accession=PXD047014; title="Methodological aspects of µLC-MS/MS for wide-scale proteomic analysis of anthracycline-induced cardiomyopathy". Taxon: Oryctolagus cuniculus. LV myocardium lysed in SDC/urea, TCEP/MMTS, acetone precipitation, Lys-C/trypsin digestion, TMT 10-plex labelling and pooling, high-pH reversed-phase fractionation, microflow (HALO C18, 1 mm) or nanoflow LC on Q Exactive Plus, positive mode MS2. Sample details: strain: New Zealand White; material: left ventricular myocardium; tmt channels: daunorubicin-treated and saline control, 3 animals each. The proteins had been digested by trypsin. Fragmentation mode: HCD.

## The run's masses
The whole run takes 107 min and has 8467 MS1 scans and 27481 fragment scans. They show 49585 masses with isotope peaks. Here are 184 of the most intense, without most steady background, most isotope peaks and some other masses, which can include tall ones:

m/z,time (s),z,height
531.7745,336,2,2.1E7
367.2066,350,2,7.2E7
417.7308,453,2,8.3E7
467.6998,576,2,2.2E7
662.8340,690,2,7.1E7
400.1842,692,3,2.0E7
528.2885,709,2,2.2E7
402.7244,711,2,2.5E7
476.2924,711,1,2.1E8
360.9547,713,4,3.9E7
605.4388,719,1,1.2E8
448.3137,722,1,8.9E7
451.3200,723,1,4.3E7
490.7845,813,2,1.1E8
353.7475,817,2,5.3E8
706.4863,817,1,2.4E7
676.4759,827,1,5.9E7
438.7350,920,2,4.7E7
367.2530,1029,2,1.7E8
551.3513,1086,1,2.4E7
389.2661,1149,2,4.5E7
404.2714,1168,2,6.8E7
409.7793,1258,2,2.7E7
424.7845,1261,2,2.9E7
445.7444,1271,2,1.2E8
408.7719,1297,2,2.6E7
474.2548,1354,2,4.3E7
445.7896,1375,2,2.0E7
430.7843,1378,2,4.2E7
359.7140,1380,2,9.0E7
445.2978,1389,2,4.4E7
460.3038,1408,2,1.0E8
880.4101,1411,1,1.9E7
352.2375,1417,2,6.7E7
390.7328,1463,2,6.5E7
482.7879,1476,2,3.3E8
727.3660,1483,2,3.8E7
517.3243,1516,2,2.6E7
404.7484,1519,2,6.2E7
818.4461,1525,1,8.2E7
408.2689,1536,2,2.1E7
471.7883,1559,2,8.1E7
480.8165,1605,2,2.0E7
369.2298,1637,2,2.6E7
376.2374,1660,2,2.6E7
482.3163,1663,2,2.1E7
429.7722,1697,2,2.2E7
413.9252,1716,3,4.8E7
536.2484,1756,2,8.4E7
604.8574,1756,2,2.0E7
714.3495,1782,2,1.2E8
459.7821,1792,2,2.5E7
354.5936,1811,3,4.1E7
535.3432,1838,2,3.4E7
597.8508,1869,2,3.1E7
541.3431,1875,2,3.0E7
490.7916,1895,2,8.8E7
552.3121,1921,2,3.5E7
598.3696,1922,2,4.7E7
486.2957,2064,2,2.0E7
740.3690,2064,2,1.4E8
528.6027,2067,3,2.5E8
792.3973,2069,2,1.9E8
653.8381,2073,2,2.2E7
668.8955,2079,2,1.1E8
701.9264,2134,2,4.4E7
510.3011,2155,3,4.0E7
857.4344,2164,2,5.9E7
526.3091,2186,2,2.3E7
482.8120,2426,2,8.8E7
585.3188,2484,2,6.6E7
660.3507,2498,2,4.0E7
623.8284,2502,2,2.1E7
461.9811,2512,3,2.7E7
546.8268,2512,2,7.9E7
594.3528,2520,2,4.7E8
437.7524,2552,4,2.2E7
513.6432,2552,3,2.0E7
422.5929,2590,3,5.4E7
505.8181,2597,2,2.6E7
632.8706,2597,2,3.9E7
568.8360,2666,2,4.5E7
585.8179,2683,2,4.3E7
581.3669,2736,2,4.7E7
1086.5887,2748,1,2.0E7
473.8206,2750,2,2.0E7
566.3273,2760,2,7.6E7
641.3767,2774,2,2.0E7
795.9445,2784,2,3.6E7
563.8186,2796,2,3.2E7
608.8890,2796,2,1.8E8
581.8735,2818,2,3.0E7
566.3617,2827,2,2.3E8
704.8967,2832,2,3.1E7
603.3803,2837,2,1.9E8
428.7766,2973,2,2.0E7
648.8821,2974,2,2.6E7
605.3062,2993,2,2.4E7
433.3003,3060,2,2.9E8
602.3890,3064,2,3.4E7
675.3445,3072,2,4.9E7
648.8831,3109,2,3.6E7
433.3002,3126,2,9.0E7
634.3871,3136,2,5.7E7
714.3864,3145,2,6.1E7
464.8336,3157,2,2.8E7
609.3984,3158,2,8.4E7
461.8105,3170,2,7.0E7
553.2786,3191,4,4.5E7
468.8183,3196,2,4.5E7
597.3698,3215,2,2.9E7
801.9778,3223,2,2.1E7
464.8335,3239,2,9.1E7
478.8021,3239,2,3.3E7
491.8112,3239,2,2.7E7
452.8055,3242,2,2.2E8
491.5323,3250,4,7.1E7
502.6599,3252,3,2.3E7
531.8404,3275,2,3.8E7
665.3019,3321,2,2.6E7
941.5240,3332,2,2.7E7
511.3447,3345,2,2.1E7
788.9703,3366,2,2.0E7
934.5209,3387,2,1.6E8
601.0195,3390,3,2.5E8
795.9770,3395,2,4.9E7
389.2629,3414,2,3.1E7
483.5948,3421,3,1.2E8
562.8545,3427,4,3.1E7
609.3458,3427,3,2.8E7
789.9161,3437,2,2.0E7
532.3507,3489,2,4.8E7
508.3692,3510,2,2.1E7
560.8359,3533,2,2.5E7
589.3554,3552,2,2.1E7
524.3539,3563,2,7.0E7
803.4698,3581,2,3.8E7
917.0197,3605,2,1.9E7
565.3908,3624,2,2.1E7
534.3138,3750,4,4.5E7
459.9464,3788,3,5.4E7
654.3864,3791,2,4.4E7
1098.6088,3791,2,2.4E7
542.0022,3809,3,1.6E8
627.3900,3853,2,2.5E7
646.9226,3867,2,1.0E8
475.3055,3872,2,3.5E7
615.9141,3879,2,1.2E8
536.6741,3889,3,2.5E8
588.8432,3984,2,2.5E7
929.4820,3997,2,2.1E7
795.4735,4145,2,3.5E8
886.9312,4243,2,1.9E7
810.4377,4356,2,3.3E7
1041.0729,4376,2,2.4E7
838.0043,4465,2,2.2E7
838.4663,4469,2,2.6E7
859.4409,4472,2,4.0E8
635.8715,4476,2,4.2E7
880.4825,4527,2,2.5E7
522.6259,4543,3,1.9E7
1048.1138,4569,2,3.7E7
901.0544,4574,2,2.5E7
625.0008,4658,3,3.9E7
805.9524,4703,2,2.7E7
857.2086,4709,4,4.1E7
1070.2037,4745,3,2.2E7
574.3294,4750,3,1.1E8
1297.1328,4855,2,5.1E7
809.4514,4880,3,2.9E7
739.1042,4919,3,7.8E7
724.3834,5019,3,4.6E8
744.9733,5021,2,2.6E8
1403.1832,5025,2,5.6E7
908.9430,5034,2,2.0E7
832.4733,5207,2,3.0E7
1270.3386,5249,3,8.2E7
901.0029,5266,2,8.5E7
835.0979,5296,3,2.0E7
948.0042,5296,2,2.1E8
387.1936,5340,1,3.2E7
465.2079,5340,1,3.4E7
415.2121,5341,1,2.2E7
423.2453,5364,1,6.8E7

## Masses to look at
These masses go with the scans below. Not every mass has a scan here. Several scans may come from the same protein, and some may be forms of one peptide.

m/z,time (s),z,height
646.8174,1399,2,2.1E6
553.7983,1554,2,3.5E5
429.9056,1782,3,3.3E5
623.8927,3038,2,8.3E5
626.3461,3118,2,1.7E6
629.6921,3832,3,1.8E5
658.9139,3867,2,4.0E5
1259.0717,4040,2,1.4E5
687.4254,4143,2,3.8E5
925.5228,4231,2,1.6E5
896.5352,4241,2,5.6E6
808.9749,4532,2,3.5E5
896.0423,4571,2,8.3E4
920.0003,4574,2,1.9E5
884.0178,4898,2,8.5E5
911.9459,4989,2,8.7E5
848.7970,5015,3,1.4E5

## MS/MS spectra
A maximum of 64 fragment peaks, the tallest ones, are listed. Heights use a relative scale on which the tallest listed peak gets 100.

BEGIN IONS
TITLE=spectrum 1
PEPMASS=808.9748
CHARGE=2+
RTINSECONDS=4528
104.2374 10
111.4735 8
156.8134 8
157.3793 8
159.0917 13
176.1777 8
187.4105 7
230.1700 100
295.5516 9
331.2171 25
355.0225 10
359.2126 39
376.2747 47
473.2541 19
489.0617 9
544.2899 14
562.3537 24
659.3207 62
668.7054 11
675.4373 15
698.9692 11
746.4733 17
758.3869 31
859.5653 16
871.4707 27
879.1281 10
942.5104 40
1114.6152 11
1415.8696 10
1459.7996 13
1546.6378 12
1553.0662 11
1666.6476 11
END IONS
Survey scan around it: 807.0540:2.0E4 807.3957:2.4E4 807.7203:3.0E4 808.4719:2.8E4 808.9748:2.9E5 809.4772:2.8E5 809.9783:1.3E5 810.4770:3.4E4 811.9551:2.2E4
Interpreted peaks: 159.09 imm. W | 230.17 cleaved tag | 331.22 a1 | 359.21 b1 | 376.27 y1 | 473.25 b2 | 544.29 b3 | 562.35 y2 | 659.32 b4 | 675.44 y3 | 746.47 y4 | 758.39 b5 | 859.57 y5 | 871.47 b6 | 942.51 b7
Plausible peptides:
1. (tmt)-ENADVIALWK(tmt), 0.99

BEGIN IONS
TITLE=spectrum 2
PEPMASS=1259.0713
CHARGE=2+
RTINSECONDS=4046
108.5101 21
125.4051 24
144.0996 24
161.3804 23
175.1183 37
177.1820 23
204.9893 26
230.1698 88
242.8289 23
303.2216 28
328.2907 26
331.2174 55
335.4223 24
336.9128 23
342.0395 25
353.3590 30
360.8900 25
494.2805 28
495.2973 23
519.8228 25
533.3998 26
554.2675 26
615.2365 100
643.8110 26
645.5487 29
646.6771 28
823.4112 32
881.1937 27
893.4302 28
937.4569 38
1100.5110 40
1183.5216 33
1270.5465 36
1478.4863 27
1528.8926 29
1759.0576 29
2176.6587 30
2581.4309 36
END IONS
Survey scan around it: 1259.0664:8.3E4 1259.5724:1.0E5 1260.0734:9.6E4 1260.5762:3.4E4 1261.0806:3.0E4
Interpreted peaks: 175.12 y1 | 230.17 cleaved tag | 303.22 a1 | 331.22 b1 | 494.28 b2 | 615.24 y4 | 823.41 b5 | 937.46 b6 | 1100.51 b7 | 1270.55 y11
Plausible peptides:
1. (tmt)-TYSNQNYFPVGSTVDYQC(mmts)R, 0.90

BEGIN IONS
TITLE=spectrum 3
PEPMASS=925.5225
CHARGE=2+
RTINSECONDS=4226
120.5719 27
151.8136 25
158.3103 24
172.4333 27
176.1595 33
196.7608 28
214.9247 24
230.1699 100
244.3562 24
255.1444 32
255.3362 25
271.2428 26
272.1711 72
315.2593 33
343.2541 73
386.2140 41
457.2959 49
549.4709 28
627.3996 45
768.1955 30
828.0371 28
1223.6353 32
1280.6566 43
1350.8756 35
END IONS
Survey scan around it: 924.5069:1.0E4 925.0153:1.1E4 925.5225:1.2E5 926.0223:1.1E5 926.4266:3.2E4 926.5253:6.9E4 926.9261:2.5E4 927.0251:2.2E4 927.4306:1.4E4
Interpreted peaks: 230.17 cleaved tag | 255.14 y2-NH3 | 272.17 y2 | 315.26 a1 | 343.25 b1 | 386.21 y3 | 457.30 b2 | 627.40 b4 | 1223.64 y10 | 1280.66 y11
Plausible peptides:
1. (tmt)-LNLGPEILQQENPR, 0.90

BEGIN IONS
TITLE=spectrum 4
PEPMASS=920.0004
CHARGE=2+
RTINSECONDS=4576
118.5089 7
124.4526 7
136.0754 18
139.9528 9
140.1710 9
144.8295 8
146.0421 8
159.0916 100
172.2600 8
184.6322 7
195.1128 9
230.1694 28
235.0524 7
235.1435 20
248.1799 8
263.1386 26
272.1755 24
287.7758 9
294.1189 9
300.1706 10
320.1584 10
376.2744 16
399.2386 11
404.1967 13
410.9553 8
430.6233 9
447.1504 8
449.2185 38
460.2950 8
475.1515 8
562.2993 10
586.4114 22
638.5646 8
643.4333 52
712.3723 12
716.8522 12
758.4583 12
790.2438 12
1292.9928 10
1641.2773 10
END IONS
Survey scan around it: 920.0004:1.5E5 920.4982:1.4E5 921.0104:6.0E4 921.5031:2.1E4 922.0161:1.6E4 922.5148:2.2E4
Interpreted peaks: 136.08 imm. Y | 159.09 imm. W | 230.17 cleaved tag | 235.14 a2 | 263.14 b2 | 272.18 int. WL-CO | 300.17 int. WL | 376.27 y1 | 399.24 int. VWL | 449.22 b3 | 562.30 b4 | 586.41 y3 | 643.43 y4 | 758.46 y5
Plausible peptides:
1. YVWLVYEQDGPLK(tmt), 0.99

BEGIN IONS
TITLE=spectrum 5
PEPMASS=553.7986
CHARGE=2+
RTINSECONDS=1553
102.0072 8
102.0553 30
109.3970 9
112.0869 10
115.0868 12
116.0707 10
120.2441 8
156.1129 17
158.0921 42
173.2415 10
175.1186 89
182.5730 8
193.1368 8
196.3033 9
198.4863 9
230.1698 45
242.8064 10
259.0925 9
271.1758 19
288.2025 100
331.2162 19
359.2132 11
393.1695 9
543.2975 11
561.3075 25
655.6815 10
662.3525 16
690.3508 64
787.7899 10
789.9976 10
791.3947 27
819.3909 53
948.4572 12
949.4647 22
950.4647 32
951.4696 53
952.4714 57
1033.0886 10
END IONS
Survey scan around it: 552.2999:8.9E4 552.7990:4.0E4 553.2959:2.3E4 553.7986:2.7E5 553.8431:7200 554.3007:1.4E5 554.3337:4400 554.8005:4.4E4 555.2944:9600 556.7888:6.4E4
Interpreted peaks: 102.06 imm. E | 112.09 imm. R-NH3 | 158.09 y1-NH3 | 175.12 y1 | 230.17 cleaved tag | 259.09 int. EE | 271.18 y2-NH3 | 288.20 y2 | 331.22 a1 | 359.21 b1 | 543.30 b3-H2O | 561.31 b3 | 662.35 a4 | 690.35 b4 | 791.39 a5 | 819.39 b5
Plausible peptides:
1. (tmt)-ETTEEIR, 0.95

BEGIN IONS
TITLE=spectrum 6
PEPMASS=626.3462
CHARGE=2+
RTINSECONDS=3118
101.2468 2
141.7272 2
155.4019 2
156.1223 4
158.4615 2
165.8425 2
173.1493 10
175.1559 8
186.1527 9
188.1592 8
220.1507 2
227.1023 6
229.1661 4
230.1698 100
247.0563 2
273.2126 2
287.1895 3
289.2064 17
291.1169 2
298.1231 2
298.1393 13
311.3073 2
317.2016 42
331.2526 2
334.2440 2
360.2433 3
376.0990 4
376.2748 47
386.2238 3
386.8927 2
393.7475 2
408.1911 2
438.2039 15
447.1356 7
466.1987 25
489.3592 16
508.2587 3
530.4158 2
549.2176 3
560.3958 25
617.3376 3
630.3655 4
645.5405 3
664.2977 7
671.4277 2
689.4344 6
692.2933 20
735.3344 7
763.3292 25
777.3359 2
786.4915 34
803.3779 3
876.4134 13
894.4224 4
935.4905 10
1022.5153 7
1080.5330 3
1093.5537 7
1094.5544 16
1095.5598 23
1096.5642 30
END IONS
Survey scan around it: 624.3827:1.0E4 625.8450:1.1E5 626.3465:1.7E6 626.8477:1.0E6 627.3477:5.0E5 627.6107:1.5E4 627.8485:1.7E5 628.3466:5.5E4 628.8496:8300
Interpreted peaks: 227.10 int. PE | 230.17 cleaved tag | 247.06 int. C(mmts)P | 289.21 a1 | 298.14 int. PEA | 317.20 b1 | 376.10 int. C(mmts)PE | 376.27 y1 | 393.75 y5++ | 438.20 a2 | 447.14 int. C(mmts)PEA | 466.20 b2 | 489.36 y2 | 560.40 y3 | 617.34 parent-H2O++ | 664.30 a4 | 671.43 y4-H2O | 689.43 y4 | 692.29 b4 | 735.33 a5 | 763.33 b5 | 786.49 y5 | 876.41 b6 | 935.49 y6
Plausible peptides:
1. (tmt)-SC(mmts)PEAIK(tmt), 0.99

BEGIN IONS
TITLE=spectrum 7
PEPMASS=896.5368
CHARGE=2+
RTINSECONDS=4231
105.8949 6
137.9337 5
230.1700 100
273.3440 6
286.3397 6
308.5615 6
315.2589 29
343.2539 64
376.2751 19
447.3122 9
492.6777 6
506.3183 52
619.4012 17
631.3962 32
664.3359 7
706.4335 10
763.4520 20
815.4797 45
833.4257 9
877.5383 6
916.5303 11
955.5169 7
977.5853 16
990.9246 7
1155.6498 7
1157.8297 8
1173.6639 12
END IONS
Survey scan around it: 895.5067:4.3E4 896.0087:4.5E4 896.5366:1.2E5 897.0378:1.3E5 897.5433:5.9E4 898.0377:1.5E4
Interpreted peaks: 230.17 cleaved tag | 315.26 a1 | 343.25 b1 | 376.28 y1 | 447.31 y2 | 506.32 b2 | 619.40 b3 | 631.40 y4 | 706.43 b4 | 763.45 b5 | 815.48 y6 | 916.53 y7 | 977.59 b7 | 1155.65 y10-H2O | 1173.66 y10
Plausible peptides:
1. (tmt)-IYISGLTPSPSAK(tmt), 0.99

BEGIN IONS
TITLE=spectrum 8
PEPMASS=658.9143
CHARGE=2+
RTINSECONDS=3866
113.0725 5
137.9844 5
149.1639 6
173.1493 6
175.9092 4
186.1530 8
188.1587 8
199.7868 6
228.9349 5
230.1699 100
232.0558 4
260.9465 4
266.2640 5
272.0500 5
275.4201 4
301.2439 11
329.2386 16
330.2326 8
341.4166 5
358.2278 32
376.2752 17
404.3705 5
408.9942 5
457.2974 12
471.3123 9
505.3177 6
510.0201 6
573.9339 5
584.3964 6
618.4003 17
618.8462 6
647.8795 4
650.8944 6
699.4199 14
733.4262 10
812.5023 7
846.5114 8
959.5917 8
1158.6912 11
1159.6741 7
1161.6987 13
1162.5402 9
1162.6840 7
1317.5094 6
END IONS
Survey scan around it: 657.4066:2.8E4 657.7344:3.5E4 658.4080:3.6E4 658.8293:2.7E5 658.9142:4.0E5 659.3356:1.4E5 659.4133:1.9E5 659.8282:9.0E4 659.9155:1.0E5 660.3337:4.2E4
Interpreted peaks: 230.17 cleaved tag | 330.23 a1 | 358.23 b1 | 376.28 y1 | 471.31 b2 | 505.32 y2 | 584.40 b3 | 618.40 y3 | 699.42 b4 | 733.43 y4 | 812.50 b5 | 846.51 y5 | 959.59 y6
Plausible peptides:
1. (tmt)-QLLDLEK(tmt), 0.95

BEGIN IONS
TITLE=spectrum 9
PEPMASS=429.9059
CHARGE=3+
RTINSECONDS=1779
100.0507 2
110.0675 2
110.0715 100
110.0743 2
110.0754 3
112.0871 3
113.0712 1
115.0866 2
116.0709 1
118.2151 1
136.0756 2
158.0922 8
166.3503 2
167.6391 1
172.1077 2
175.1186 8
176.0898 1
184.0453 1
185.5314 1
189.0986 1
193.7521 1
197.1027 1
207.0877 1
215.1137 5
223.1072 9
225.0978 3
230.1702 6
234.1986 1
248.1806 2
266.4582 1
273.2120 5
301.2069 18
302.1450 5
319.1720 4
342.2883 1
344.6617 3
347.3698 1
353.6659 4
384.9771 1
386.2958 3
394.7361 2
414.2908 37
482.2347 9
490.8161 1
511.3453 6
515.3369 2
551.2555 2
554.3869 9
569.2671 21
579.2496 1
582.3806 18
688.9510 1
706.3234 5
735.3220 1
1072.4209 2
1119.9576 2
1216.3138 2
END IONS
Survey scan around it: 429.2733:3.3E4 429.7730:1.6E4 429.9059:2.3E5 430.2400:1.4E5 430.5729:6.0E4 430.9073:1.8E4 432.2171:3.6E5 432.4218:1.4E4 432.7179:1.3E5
Interpreted peaks: 110.07 imm. H | 112.09 imm. R-NH3 | 136.08 imm. Y | 158.09 y1-NH3 | 175.12 y1 | 197.10 int. HS-CO | 207.09 int. HS-H2O | 215.11 y2-NH3 | 225.10 int. HS | 230.17 cleaved tag | 273.21 a1 | 301.21 b1 | 302.15 y3-NH3 | 319.17 y3 | 344.66 y6-H2O++ | 353.67 y6++ | 386.30 a2 | 394.74 b6-H2O++ | 414.29 b2 | 482.23 y4 | 511.35 b3 | 551.26 y5-H2O | 554.39 a4 | 569.27 y5 | 582.38 b4 | 706.32 y6
Plausible peptides:
1. (tmt)-ALPAHSYSGR, 0.99

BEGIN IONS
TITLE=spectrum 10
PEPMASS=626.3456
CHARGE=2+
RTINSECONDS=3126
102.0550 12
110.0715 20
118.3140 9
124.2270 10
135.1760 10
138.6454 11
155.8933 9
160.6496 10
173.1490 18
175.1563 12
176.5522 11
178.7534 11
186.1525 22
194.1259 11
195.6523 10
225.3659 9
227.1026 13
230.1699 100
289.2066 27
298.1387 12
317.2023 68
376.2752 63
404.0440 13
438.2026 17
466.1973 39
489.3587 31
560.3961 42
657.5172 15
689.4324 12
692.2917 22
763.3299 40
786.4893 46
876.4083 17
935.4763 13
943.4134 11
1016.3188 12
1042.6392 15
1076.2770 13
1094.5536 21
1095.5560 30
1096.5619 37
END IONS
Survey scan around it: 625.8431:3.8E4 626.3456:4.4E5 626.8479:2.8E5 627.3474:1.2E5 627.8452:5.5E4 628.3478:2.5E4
The same precursor as scan 6 and at about the same time. Recurring here: scan 6's b5, b6, y1, y2, y3, y4, y5 and y6.
Interpreted peaks: 102.06 imm. E | 227.10 int. PE | 230.17 cleaved tag | 289.21 a1 | 298.14 int. PEA | 317.20 b1 | 376.28 y1 | 438.20 a2 | 466.20 b2 | 489.36 y2 | 560.40 y3 | 689.43 y4 | 692.29 b4 | 763.33 b5 | 786.49 y5 | 876.41 b6 | 935.48 y6
Plausible peptides:
1. (tmt)-SC(mmts)PEAIK(tmt), 0.99

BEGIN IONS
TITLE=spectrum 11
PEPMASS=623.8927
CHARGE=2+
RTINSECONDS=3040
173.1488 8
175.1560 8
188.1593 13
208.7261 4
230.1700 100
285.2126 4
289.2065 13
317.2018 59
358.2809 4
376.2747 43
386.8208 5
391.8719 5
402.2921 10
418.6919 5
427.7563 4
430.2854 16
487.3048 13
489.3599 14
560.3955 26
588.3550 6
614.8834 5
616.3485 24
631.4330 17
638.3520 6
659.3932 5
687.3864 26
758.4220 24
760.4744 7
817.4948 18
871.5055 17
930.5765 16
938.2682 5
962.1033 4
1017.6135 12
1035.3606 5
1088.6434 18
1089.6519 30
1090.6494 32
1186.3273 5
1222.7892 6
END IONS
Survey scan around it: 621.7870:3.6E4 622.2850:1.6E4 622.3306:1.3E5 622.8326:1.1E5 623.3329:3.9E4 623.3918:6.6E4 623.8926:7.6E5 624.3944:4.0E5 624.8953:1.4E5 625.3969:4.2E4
Interpreted peaks: 230.17 cleaved tag | 289.21 a1 | 317.20 b1 | 376.27 y1 | 402.29 a2 | 430.29 b2 | 487.30 b3 | 489.36 y2 | 560.40 y3 | 588.36 a4 | 614.88 parent-H2O++ | 616.35 b4 | 631.43 y4 | 659.39 a5 | 687.39 b5 | 758.42 b6 | 760.47 y5 | 817.49 y6 | 871.51 b7 | 930.58 y7
Plausible peptides:
1. (tmt)-SIGEAALK(tmt), 0.99

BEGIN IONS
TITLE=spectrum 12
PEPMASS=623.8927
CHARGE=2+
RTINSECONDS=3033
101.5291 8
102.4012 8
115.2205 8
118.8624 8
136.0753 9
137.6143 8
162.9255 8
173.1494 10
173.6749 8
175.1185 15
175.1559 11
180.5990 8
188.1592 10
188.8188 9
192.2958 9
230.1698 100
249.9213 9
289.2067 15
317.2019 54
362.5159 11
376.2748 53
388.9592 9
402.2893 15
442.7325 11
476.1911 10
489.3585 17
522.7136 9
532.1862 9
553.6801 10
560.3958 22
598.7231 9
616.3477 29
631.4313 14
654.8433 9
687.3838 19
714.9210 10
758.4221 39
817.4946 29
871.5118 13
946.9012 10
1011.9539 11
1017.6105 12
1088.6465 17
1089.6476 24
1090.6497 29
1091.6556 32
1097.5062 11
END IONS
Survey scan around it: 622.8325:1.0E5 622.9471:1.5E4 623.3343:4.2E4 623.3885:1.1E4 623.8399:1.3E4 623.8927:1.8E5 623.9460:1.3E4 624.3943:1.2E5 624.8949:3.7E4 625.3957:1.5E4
The same precursor as scan 11 and at about the same time. The peaks in common include scan 11's b5, b6, b7, y1, y2, y3, y4 and y6.
Interpreted peaks: 230.17 cleaved tag | 289.21 a1 | 317.20 b1 | 376.27 y1 | 402.29 a2 | 489.36 y2 | 560.40 y3 | 616.35 b4 | 631.43 y4 | 687.38 b5 | 758.42 b6 | 817.49 y6 | 871.51 b7
Plausible peptides:
1. (tmt)-SIGEAALK(tmt), 0.98

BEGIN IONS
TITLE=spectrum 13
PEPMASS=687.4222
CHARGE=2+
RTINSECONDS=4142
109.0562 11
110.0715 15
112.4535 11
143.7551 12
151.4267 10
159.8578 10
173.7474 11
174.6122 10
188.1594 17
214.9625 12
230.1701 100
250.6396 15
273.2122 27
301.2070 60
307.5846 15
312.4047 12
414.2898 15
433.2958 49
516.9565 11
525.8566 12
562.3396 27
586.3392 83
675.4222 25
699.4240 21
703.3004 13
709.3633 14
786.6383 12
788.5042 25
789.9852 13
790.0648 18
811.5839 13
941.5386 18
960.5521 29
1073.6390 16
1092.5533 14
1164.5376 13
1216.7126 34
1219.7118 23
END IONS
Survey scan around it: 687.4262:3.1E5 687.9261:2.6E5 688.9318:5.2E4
Interpreted peaks: 230.17 cleaved tag | 273.21 a1 | 301.21 b1 | 414.29 b2 | 433.30 y2 | 562.34 y3 | 586.34 b4 | 675.42 y4 | 699.42 b5 | 788.50 y5 | 941.54 b7 | 960.55 y7 | 1073.64 y8
Plausible peptides:
1. (tmt)-AIGDILEGK(tmt), 0.99

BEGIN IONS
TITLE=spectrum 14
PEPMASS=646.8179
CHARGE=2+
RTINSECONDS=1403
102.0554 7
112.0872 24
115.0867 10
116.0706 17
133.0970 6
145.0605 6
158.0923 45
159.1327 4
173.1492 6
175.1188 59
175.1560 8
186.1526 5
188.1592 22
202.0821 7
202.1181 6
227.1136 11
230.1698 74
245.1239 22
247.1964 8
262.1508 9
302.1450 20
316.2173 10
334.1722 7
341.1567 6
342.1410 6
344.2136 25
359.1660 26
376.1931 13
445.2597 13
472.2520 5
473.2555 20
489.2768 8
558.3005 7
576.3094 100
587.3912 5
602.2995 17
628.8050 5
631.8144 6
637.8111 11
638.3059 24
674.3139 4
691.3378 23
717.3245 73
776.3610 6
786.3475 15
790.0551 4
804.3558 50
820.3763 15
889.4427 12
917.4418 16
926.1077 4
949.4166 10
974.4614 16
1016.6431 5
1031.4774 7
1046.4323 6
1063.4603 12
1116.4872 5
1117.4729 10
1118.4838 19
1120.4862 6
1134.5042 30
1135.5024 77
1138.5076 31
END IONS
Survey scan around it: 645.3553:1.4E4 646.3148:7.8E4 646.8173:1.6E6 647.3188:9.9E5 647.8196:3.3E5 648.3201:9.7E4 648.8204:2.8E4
Interpreted peaks: 102.06 imm. E | 112.09 imm. R-NH3 | 145.06 int. GS | 158.09 y1-NH3 | 175.12 y1 | 202.08 int. GGS | 230.17 cleaved tag | 245.12 y2-NH3 | 262.15 y2 | 302.15 y3-NH3 | 316.22 a1 | 344.21 b1 | 359.17 y4-NH3 | 376.19 y4 | 445.26 a2 | 472.25 y5-NH3 | 473.26 b2 | 489.28 y5 | 558.30 y6-H2O | 576.31 y6 | 602.30 b3 | 637.81 parent-H2O++ | 638.31 parent-NH3++ | 674.31 y7-NH3 | 691.34 y7 | 717.32 b4 | 776.36 a5 | 786.35 b5-H2O | 804.36 b5 | 820.38 y8 | 889.44 a6 | 917.44 b6 | 949.42 y9 | 974.46 b7 | 1031.48 b8
Plausible peptides:
1. (tmt)-NEEDSLGGSR, 0.99

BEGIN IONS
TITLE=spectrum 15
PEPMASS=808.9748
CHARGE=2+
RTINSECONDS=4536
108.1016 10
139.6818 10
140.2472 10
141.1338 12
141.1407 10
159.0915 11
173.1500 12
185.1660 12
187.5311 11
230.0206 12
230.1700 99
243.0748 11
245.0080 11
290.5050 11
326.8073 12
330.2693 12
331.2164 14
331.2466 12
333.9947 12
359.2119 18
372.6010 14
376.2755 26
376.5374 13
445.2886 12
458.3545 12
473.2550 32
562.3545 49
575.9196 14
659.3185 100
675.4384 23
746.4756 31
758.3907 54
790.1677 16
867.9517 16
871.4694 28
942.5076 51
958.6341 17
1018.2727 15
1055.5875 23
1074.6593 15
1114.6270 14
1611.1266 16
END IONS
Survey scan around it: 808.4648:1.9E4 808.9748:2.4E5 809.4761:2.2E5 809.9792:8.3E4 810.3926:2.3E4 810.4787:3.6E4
Same precursor as scan 1 and at about the same time. The peaks in common include that scan's b4, b5, b6, b7, y1, y2, y3 and y4.
Interpreted peaks: 159.09 imm. W | 230.17 cleaved tag | 331.22 a1 | 359.21 b1 | 376.28 y1 | 473.26 b2 | 562.35 y2 | 659.32 b4 | 675.44 y3 | 746.48 y4 | 758.39 b5 | 871.47 b6 | 942.51 b7 | 958.63 y6 | 1055.59 b8
Plausible peptides:
1. (tmt)-ENADVIALWK(tmt), 0.99

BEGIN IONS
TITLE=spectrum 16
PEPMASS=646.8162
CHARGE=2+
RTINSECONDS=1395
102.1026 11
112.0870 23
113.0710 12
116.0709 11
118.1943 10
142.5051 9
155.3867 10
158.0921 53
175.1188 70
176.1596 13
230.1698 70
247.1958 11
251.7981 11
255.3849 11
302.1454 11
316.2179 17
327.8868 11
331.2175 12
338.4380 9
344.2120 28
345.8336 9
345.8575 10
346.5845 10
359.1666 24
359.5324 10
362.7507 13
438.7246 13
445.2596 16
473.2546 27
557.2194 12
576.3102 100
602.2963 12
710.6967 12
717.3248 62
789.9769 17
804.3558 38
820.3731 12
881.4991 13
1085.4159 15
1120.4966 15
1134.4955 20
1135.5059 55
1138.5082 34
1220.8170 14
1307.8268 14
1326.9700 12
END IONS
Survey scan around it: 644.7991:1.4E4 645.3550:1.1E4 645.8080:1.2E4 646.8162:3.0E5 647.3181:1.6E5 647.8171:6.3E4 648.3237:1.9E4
Same precursor as scan 14 and at about the same time. Shared peaks include scan 14's b1, b2, b3, b4, b5, y1, y6 and y8.
Interpreted peaks: 112.09 imm. R-NH3 | 158.09 y1-NH3 | 175.12 y1 | 230.17 cleaved tag | 302.15 y3-NH3 | 316.22 a1 | 344.21 b1 | 359.17 y4-NH3 | 445.26 a2 | 473.25 b2 | 576.31 y6 | 602.30 b3 | 717.32 b4 | 804.36 b5 | 820.37 y8
Plausible peptides:
1. (tmt)-NEEDSLGGSR, 0.95

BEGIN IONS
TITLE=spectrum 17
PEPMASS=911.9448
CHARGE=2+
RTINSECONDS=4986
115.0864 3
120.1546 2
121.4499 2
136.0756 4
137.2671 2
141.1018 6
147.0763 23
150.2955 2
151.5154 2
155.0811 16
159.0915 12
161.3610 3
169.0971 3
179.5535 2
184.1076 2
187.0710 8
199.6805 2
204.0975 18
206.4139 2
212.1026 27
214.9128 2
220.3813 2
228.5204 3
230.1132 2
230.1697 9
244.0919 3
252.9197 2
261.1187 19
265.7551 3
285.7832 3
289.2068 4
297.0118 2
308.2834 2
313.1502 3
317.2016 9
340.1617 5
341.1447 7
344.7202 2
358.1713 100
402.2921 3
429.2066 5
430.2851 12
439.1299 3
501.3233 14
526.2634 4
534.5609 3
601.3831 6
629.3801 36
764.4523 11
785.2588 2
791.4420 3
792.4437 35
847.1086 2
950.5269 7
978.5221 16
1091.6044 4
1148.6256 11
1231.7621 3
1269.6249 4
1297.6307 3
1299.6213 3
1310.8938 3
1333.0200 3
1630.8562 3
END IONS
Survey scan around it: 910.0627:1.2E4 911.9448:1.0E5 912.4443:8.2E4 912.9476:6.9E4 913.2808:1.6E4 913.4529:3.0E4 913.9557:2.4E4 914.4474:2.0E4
Interpreted peaks: 136.08 imm. Y | 141.10 int. PA-CO | 147.08 y1 | 155.08 int. PG | 159.09 imm. W | 169.10 int. PA | 187.07 y2-NH3 | 204.10 y2 | 212.10 int. PGG | 230.17 cleaved tag | 244.09 y3-NH3 | 261.12 y3 | 289.21 a1 | 317.20 b1 | 340.16 y4-H2O | 341.14 y4-NH3 | 358.17 y4 | 402.29 a2 | 429.21 y5 | 430.29 b2 | 501.32 b3 | 526.26 y6 | 601.38 a4 | 629.38 b4 | 764.45 a5 | 792.44 b5 | 950.53 a6 | 978.52 b6 | 1091.60 b7 | 1148.63 b8 | 1269.62 a9 | 1297.63 b9
Plausible peptides:
1. (tmt)-SIAQYWLGC(mmts)PAPGGQ, 0.99

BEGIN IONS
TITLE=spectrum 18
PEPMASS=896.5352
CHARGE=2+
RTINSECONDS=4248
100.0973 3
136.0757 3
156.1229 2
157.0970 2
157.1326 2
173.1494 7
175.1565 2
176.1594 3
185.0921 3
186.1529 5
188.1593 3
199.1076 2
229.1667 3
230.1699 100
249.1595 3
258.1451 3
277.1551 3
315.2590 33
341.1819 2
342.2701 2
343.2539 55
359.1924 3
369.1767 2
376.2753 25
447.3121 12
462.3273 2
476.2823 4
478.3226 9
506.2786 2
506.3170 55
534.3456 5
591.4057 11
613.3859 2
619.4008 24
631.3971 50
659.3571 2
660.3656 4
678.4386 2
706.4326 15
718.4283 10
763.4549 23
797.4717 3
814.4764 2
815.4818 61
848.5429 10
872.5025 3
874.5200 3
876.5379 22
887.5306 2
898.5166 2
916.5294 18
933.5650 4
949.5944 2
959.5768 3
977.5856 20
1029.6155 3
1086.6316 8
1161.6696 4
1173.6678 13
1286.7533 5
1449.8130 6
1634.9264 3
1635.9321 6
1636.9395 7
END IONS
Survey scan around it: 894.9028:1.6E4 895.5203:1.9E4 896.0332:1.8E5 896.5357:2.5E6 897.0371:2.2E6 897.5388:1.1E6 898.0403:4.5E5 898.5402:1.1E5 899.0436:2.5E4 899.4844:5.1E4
Same precursor as scan 7 and at about the same time. Recurring here: that scan's b5, b7, y1, y2, y4, y6, y7 and y10.
Interpreted peaks: 136.08 imm. Y | 157.10 int. PS-CO | 185.09 int. PS | 199.11 int. TP | 230.17 cleaved tag | 249.16 int. YI-CO | 258.15 int. ISG | 277.16 int. YI | 315.26 a1 | 343.25 b1 | 359.19 int. SGLT | 369.18 int. PSPS | 376.28 y1 | 447.31 y2 | 478.32 a2 | 506.32 b2 | 534.35 y3 | 591.41 a3 | 613.39 y4-H2O | 619.40 b3 | 631.40 y4 | 678.44 a4 | 706.43 b4 | 718.43 y5 | 763.45 b5 | 797.47 y6-H2O | 815.48 y6 | 848.54 a6 | 876.54 b6 | 887.53 parent-H2O++ | 898.52 y7-H2O | 916.53 y7 | 949.59 a7 | 959.58 b7-H2O | 977.59 b7 | 1029.62 y8 | 1086.63 y9 | 1161.67 b9 | 1173.67 y10 | 1286.75 y11 | 1449.81 y12
Plausible peptides:
1. (tmt)-IYISGLTPSPSAK(tmt), 0.99

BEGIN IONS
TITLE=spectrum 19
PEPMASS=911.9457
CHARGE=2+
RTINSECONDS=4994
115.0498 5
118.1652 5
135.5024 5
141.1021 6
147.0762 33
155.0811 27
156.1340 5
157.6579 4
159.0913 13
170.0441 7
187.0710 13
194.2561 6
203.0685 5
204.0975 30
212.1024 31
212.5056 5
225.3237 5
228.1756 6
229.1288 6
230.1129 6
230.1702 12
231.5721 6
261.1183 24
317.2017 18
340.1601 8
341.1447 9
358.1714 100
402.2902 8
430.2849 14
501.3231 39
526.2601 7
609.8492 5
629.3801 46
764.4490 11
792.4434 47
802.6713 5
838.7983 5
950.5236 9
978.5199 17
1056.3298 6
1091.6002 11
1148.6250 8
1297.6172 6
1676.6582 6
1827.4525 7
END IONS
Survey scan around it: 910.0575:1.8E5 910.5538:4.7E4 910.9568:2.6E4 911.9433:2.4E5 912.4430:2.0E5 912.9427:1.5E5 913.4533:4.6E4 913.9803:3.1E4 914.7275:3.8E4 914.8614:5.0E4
The same precursor as scan 17 and at about the same time. The peaks in common include scan 17's b7, b8, b9, y1, y2, y3, y4 and y6.
Interpreted peaks: 115.05 int. GG | 147.08 y1 | 155.08 int. PG | 159.09 imm. W | 187.07 y2-NH3 | 204.10 y2 | 212.10 int. PGG | 230.17 cleaved tag | 261.12 y3 | 317.20 b1 | 340.16 y4-H2O | 341.14 y4-NH3 | 358.17 y4 | 402.29 a2 | 430.28 b2 | 501.32 b3 | 526.26 y6 | 629.38 b4 | 764.45 a5 | 792.44 b5 | 950.52 a6 | 978.52 b6 | 1091.60 b7 | 1148.63 b8 | 1297.62 b9
Plausible peptides:
1. (tmt)-SIAQYWLGC(mmts)PAPGGQ, 0.99

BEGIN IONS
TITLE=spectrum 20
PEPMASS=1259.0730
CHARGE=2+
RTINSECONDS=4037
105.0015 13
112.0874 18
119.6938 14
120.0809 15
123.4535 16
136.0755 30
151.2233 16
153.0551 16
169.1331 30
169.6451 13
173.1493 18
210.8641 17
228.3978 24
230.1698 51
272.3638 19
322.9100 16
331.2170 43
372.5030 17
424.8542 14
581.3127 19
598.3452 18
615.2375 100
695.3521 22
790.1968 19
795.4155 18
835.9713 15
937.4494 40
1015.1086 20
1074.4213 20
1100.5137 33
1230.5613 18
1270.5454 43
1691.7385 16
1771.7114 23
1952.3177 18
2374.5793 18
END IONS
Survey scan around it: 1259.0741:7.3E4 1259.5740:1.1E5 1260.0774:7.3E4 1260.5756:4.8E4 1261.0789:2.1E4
The same precursor as scan 2 and at about the same time. The peaks in common include scan 2's b1, b6, b7, y4 and y11.
Interpreted peaks: 112.09 imm. R-NH3 | 120.08 imm. F | 136.08 imm. Y | 230.17 cleaved tag | 331.22 b1 | 581.31 b3 | 615.24 y4 | 695.35 b4 | 937.45 b6 | 1074.42 y9 | 1100.51 b7 | 1230.56 b8-NH3 | 1270.55 y11
Plausible peptides:
1. (tmt)-TYSNQNYFPVGSTVDYQC(mmts)R, 0.90

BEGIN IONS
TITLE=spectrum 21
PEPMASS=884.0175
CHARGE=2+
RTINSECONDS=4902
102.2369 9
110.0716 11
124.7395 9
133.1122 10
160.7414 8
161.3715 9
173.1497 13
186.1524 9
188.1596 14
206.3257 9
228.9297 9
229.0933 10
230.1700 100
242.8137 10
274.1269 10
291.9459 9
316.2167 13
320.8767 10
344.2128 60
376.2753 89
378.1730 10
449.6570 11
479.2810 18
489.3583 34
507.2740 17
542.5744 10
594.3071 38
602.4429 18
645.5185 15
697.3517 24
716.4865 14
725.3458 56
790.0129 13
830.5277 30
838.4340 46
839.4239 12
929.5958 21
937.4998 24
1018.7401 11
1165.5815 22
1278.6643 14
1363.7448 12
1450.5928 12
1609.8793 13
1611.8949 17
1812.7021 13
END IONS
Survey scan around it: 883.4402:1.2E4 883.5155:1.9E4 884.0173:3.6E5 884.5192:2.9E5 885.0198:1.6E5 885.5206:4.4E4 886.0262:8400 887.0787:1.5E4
Interpreted peaks: 229.09 int. NN | 230.17 cleaved tag | 316.22 a1 | 344.21 b1 | 376.28 y1 | 479.28 a2 | 489.36 y2 | 507.27 b2 | 594.31 b3 | 602.44 y3 | 697.35 a4 | 716.49 y4 | 725.35 b4 | 830.53 y5 | 838.43 b5 | 929.60 y6 | 937.50 b6 | 1165.58 b8 | 1278.66 b9
Plausible peptides:
1. (tmt)-NYSMIVNNLLK(tmt), 0.99

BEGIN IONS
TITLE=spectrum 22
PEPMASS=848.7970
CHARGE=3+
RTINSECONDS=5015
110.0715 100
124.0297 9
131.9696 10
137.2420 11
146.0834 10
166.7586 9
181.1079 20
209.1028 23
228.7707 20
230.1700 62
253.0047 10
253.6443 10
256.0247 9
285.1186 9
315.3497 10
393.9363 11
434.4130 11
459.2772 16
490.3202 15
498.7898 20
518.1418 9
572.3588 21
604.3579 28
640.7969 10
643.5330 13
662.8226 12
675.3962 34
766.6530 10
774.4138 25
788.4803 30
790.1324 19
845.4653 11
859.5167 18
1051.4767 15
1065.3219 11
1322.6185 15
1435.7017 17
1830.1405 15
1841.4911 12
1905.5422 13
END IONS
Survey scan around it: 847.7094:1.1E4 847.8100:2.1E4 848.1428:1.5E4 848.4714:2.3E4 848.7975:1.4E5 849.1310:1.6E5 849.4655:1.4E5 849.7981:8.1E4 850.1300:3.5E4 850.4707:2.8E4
Interpreted peaks: 110.07 imm. H | 181.11 int. HA-CO | 209.10 int. HA | 230.17 cleaved tag | 459.28 b2 | 490.32 y2 | 498.79 y7++ | 572.36 b3 | 604.36 y3 | 675.40 y4 | 774.41 b5 | 788.48 y5 | 845.47 b6 | 859.52 y6 | 1051.48 b8 | 1322.62 b11 | 1435.70 b12
Plausible peptides:
1. (tmt)-QTISN(deam)AC(mmts)GTIGLIHAIANNK(tmt), 0.98

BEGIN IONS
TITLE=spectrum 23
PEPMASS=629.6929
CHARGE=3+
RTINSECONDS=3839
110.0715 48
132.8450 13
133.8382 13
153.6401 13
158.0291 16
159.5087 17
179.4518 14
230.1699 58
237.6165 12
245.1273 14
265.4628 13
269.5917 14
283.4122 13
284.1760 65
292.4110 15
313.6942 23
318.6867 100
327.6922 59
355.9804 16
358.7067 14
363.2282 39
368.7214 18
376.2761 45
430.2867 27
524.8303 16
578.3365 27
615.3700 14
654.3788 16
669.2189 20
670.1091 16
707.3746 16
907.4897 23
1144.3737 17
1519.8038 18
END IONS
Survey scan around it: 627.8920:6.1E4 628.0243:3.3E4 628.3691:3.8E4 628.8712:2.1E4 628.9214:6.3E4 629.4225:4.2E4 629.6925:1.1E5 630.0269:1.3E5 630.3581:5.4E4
Interpreted peaks: 110.07 imm. H | 230.17 cleaved tag | 284.18 b3++ | 318.69 b4-H2O++ | 327.69 b4++ | 376.28 y1 | 430.29 b2 | 578.34 y3 | 654.38 b4 | 707.37 y4 | 907.49 y6
Plausible peptides:
1. (tmt)-SLHSVVQSLESDK(tmt), 0.99

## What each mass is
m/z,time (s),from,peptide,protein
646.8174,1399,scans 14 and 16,(tmt)-NEEDSLGGSR,COQ5
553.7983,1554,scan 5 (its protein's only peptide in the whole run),(tmt)-ETTEEIR,Short-chain dehydrogenase/reductase 3 (U3KMM2) (rests on one peptide)
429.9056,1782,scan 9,(tmt)-ALPAHSYSGR,VTN
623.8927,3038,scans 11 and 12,(tmt)-SIGEAALK(tmt),CLIP1
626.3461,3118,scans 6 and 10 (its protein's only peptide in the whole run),(tmt)-SC(mmts)PEAIK(tmt),CD9 antigen (G1SYM3) (rests on one peptide)
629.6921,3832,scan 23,(tmt)-SLHSVVQSLESDK(tmt),CLIP1
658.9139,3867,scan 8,(tmt)-QLLDLEK(tmt),CLIP1
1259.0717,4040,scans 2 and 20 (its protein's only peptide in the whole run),(tmt)-TYSNQNYFPVGSTVDYQC(mmts)R,Sushi domain-containing protein (A0A5F9DFL7) (rests on one peptide)
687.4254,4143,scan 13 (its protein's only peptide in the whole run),(tmt)-AIGDILEGK(tmt),TXNRD1 (rests on one peptide)
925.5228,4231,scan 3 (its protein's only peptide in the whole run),(tmt)-LNLGPEILQQENPR,SLC45A2 (rests on one peptide)
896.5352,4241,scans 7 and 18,(tmt)-IYISGLTPSPSAK(tmt),VTN
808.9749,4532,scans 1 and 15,(tmt)-ENADVIALWK(tmt),CLIP1
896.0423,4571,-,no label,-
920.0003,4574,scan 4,YVWLVYEQDGPLK(tmt),PEBP1
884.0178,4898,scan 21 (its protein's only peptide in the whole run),(tmt)-NYSMIVNNLLK(tmt),Calcyclin-binding protein (A0A5F9CF19) (rests on one peptide)
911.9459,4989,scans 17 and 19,(tmt)-SIAQYWLGC(mmts)PAPGGQ,VTN
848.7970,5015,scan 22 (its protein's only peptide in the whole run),(tmt)-QTISN(deam)AC(mmts)GTIGLIHAIANNK(tmt),UCHL3 (rests on one peptide)

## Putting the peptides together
- Scans 1, 8, 11, 12, 15 and 23: 4 peptides of CAP-Gly domain containing linker protein 1 (CLIP1, A0A5F9DA12). These scans cover residues 565-574, 928-935, 957-963 and 1249-1261 of its 1419 residues.
- Scans 7, 9, 17, 18 and 19: 3 peptides of Vitronectin (VTN, P22458). These scans cover residues 259-268, 354-366 and 461-475 of its 475 residues.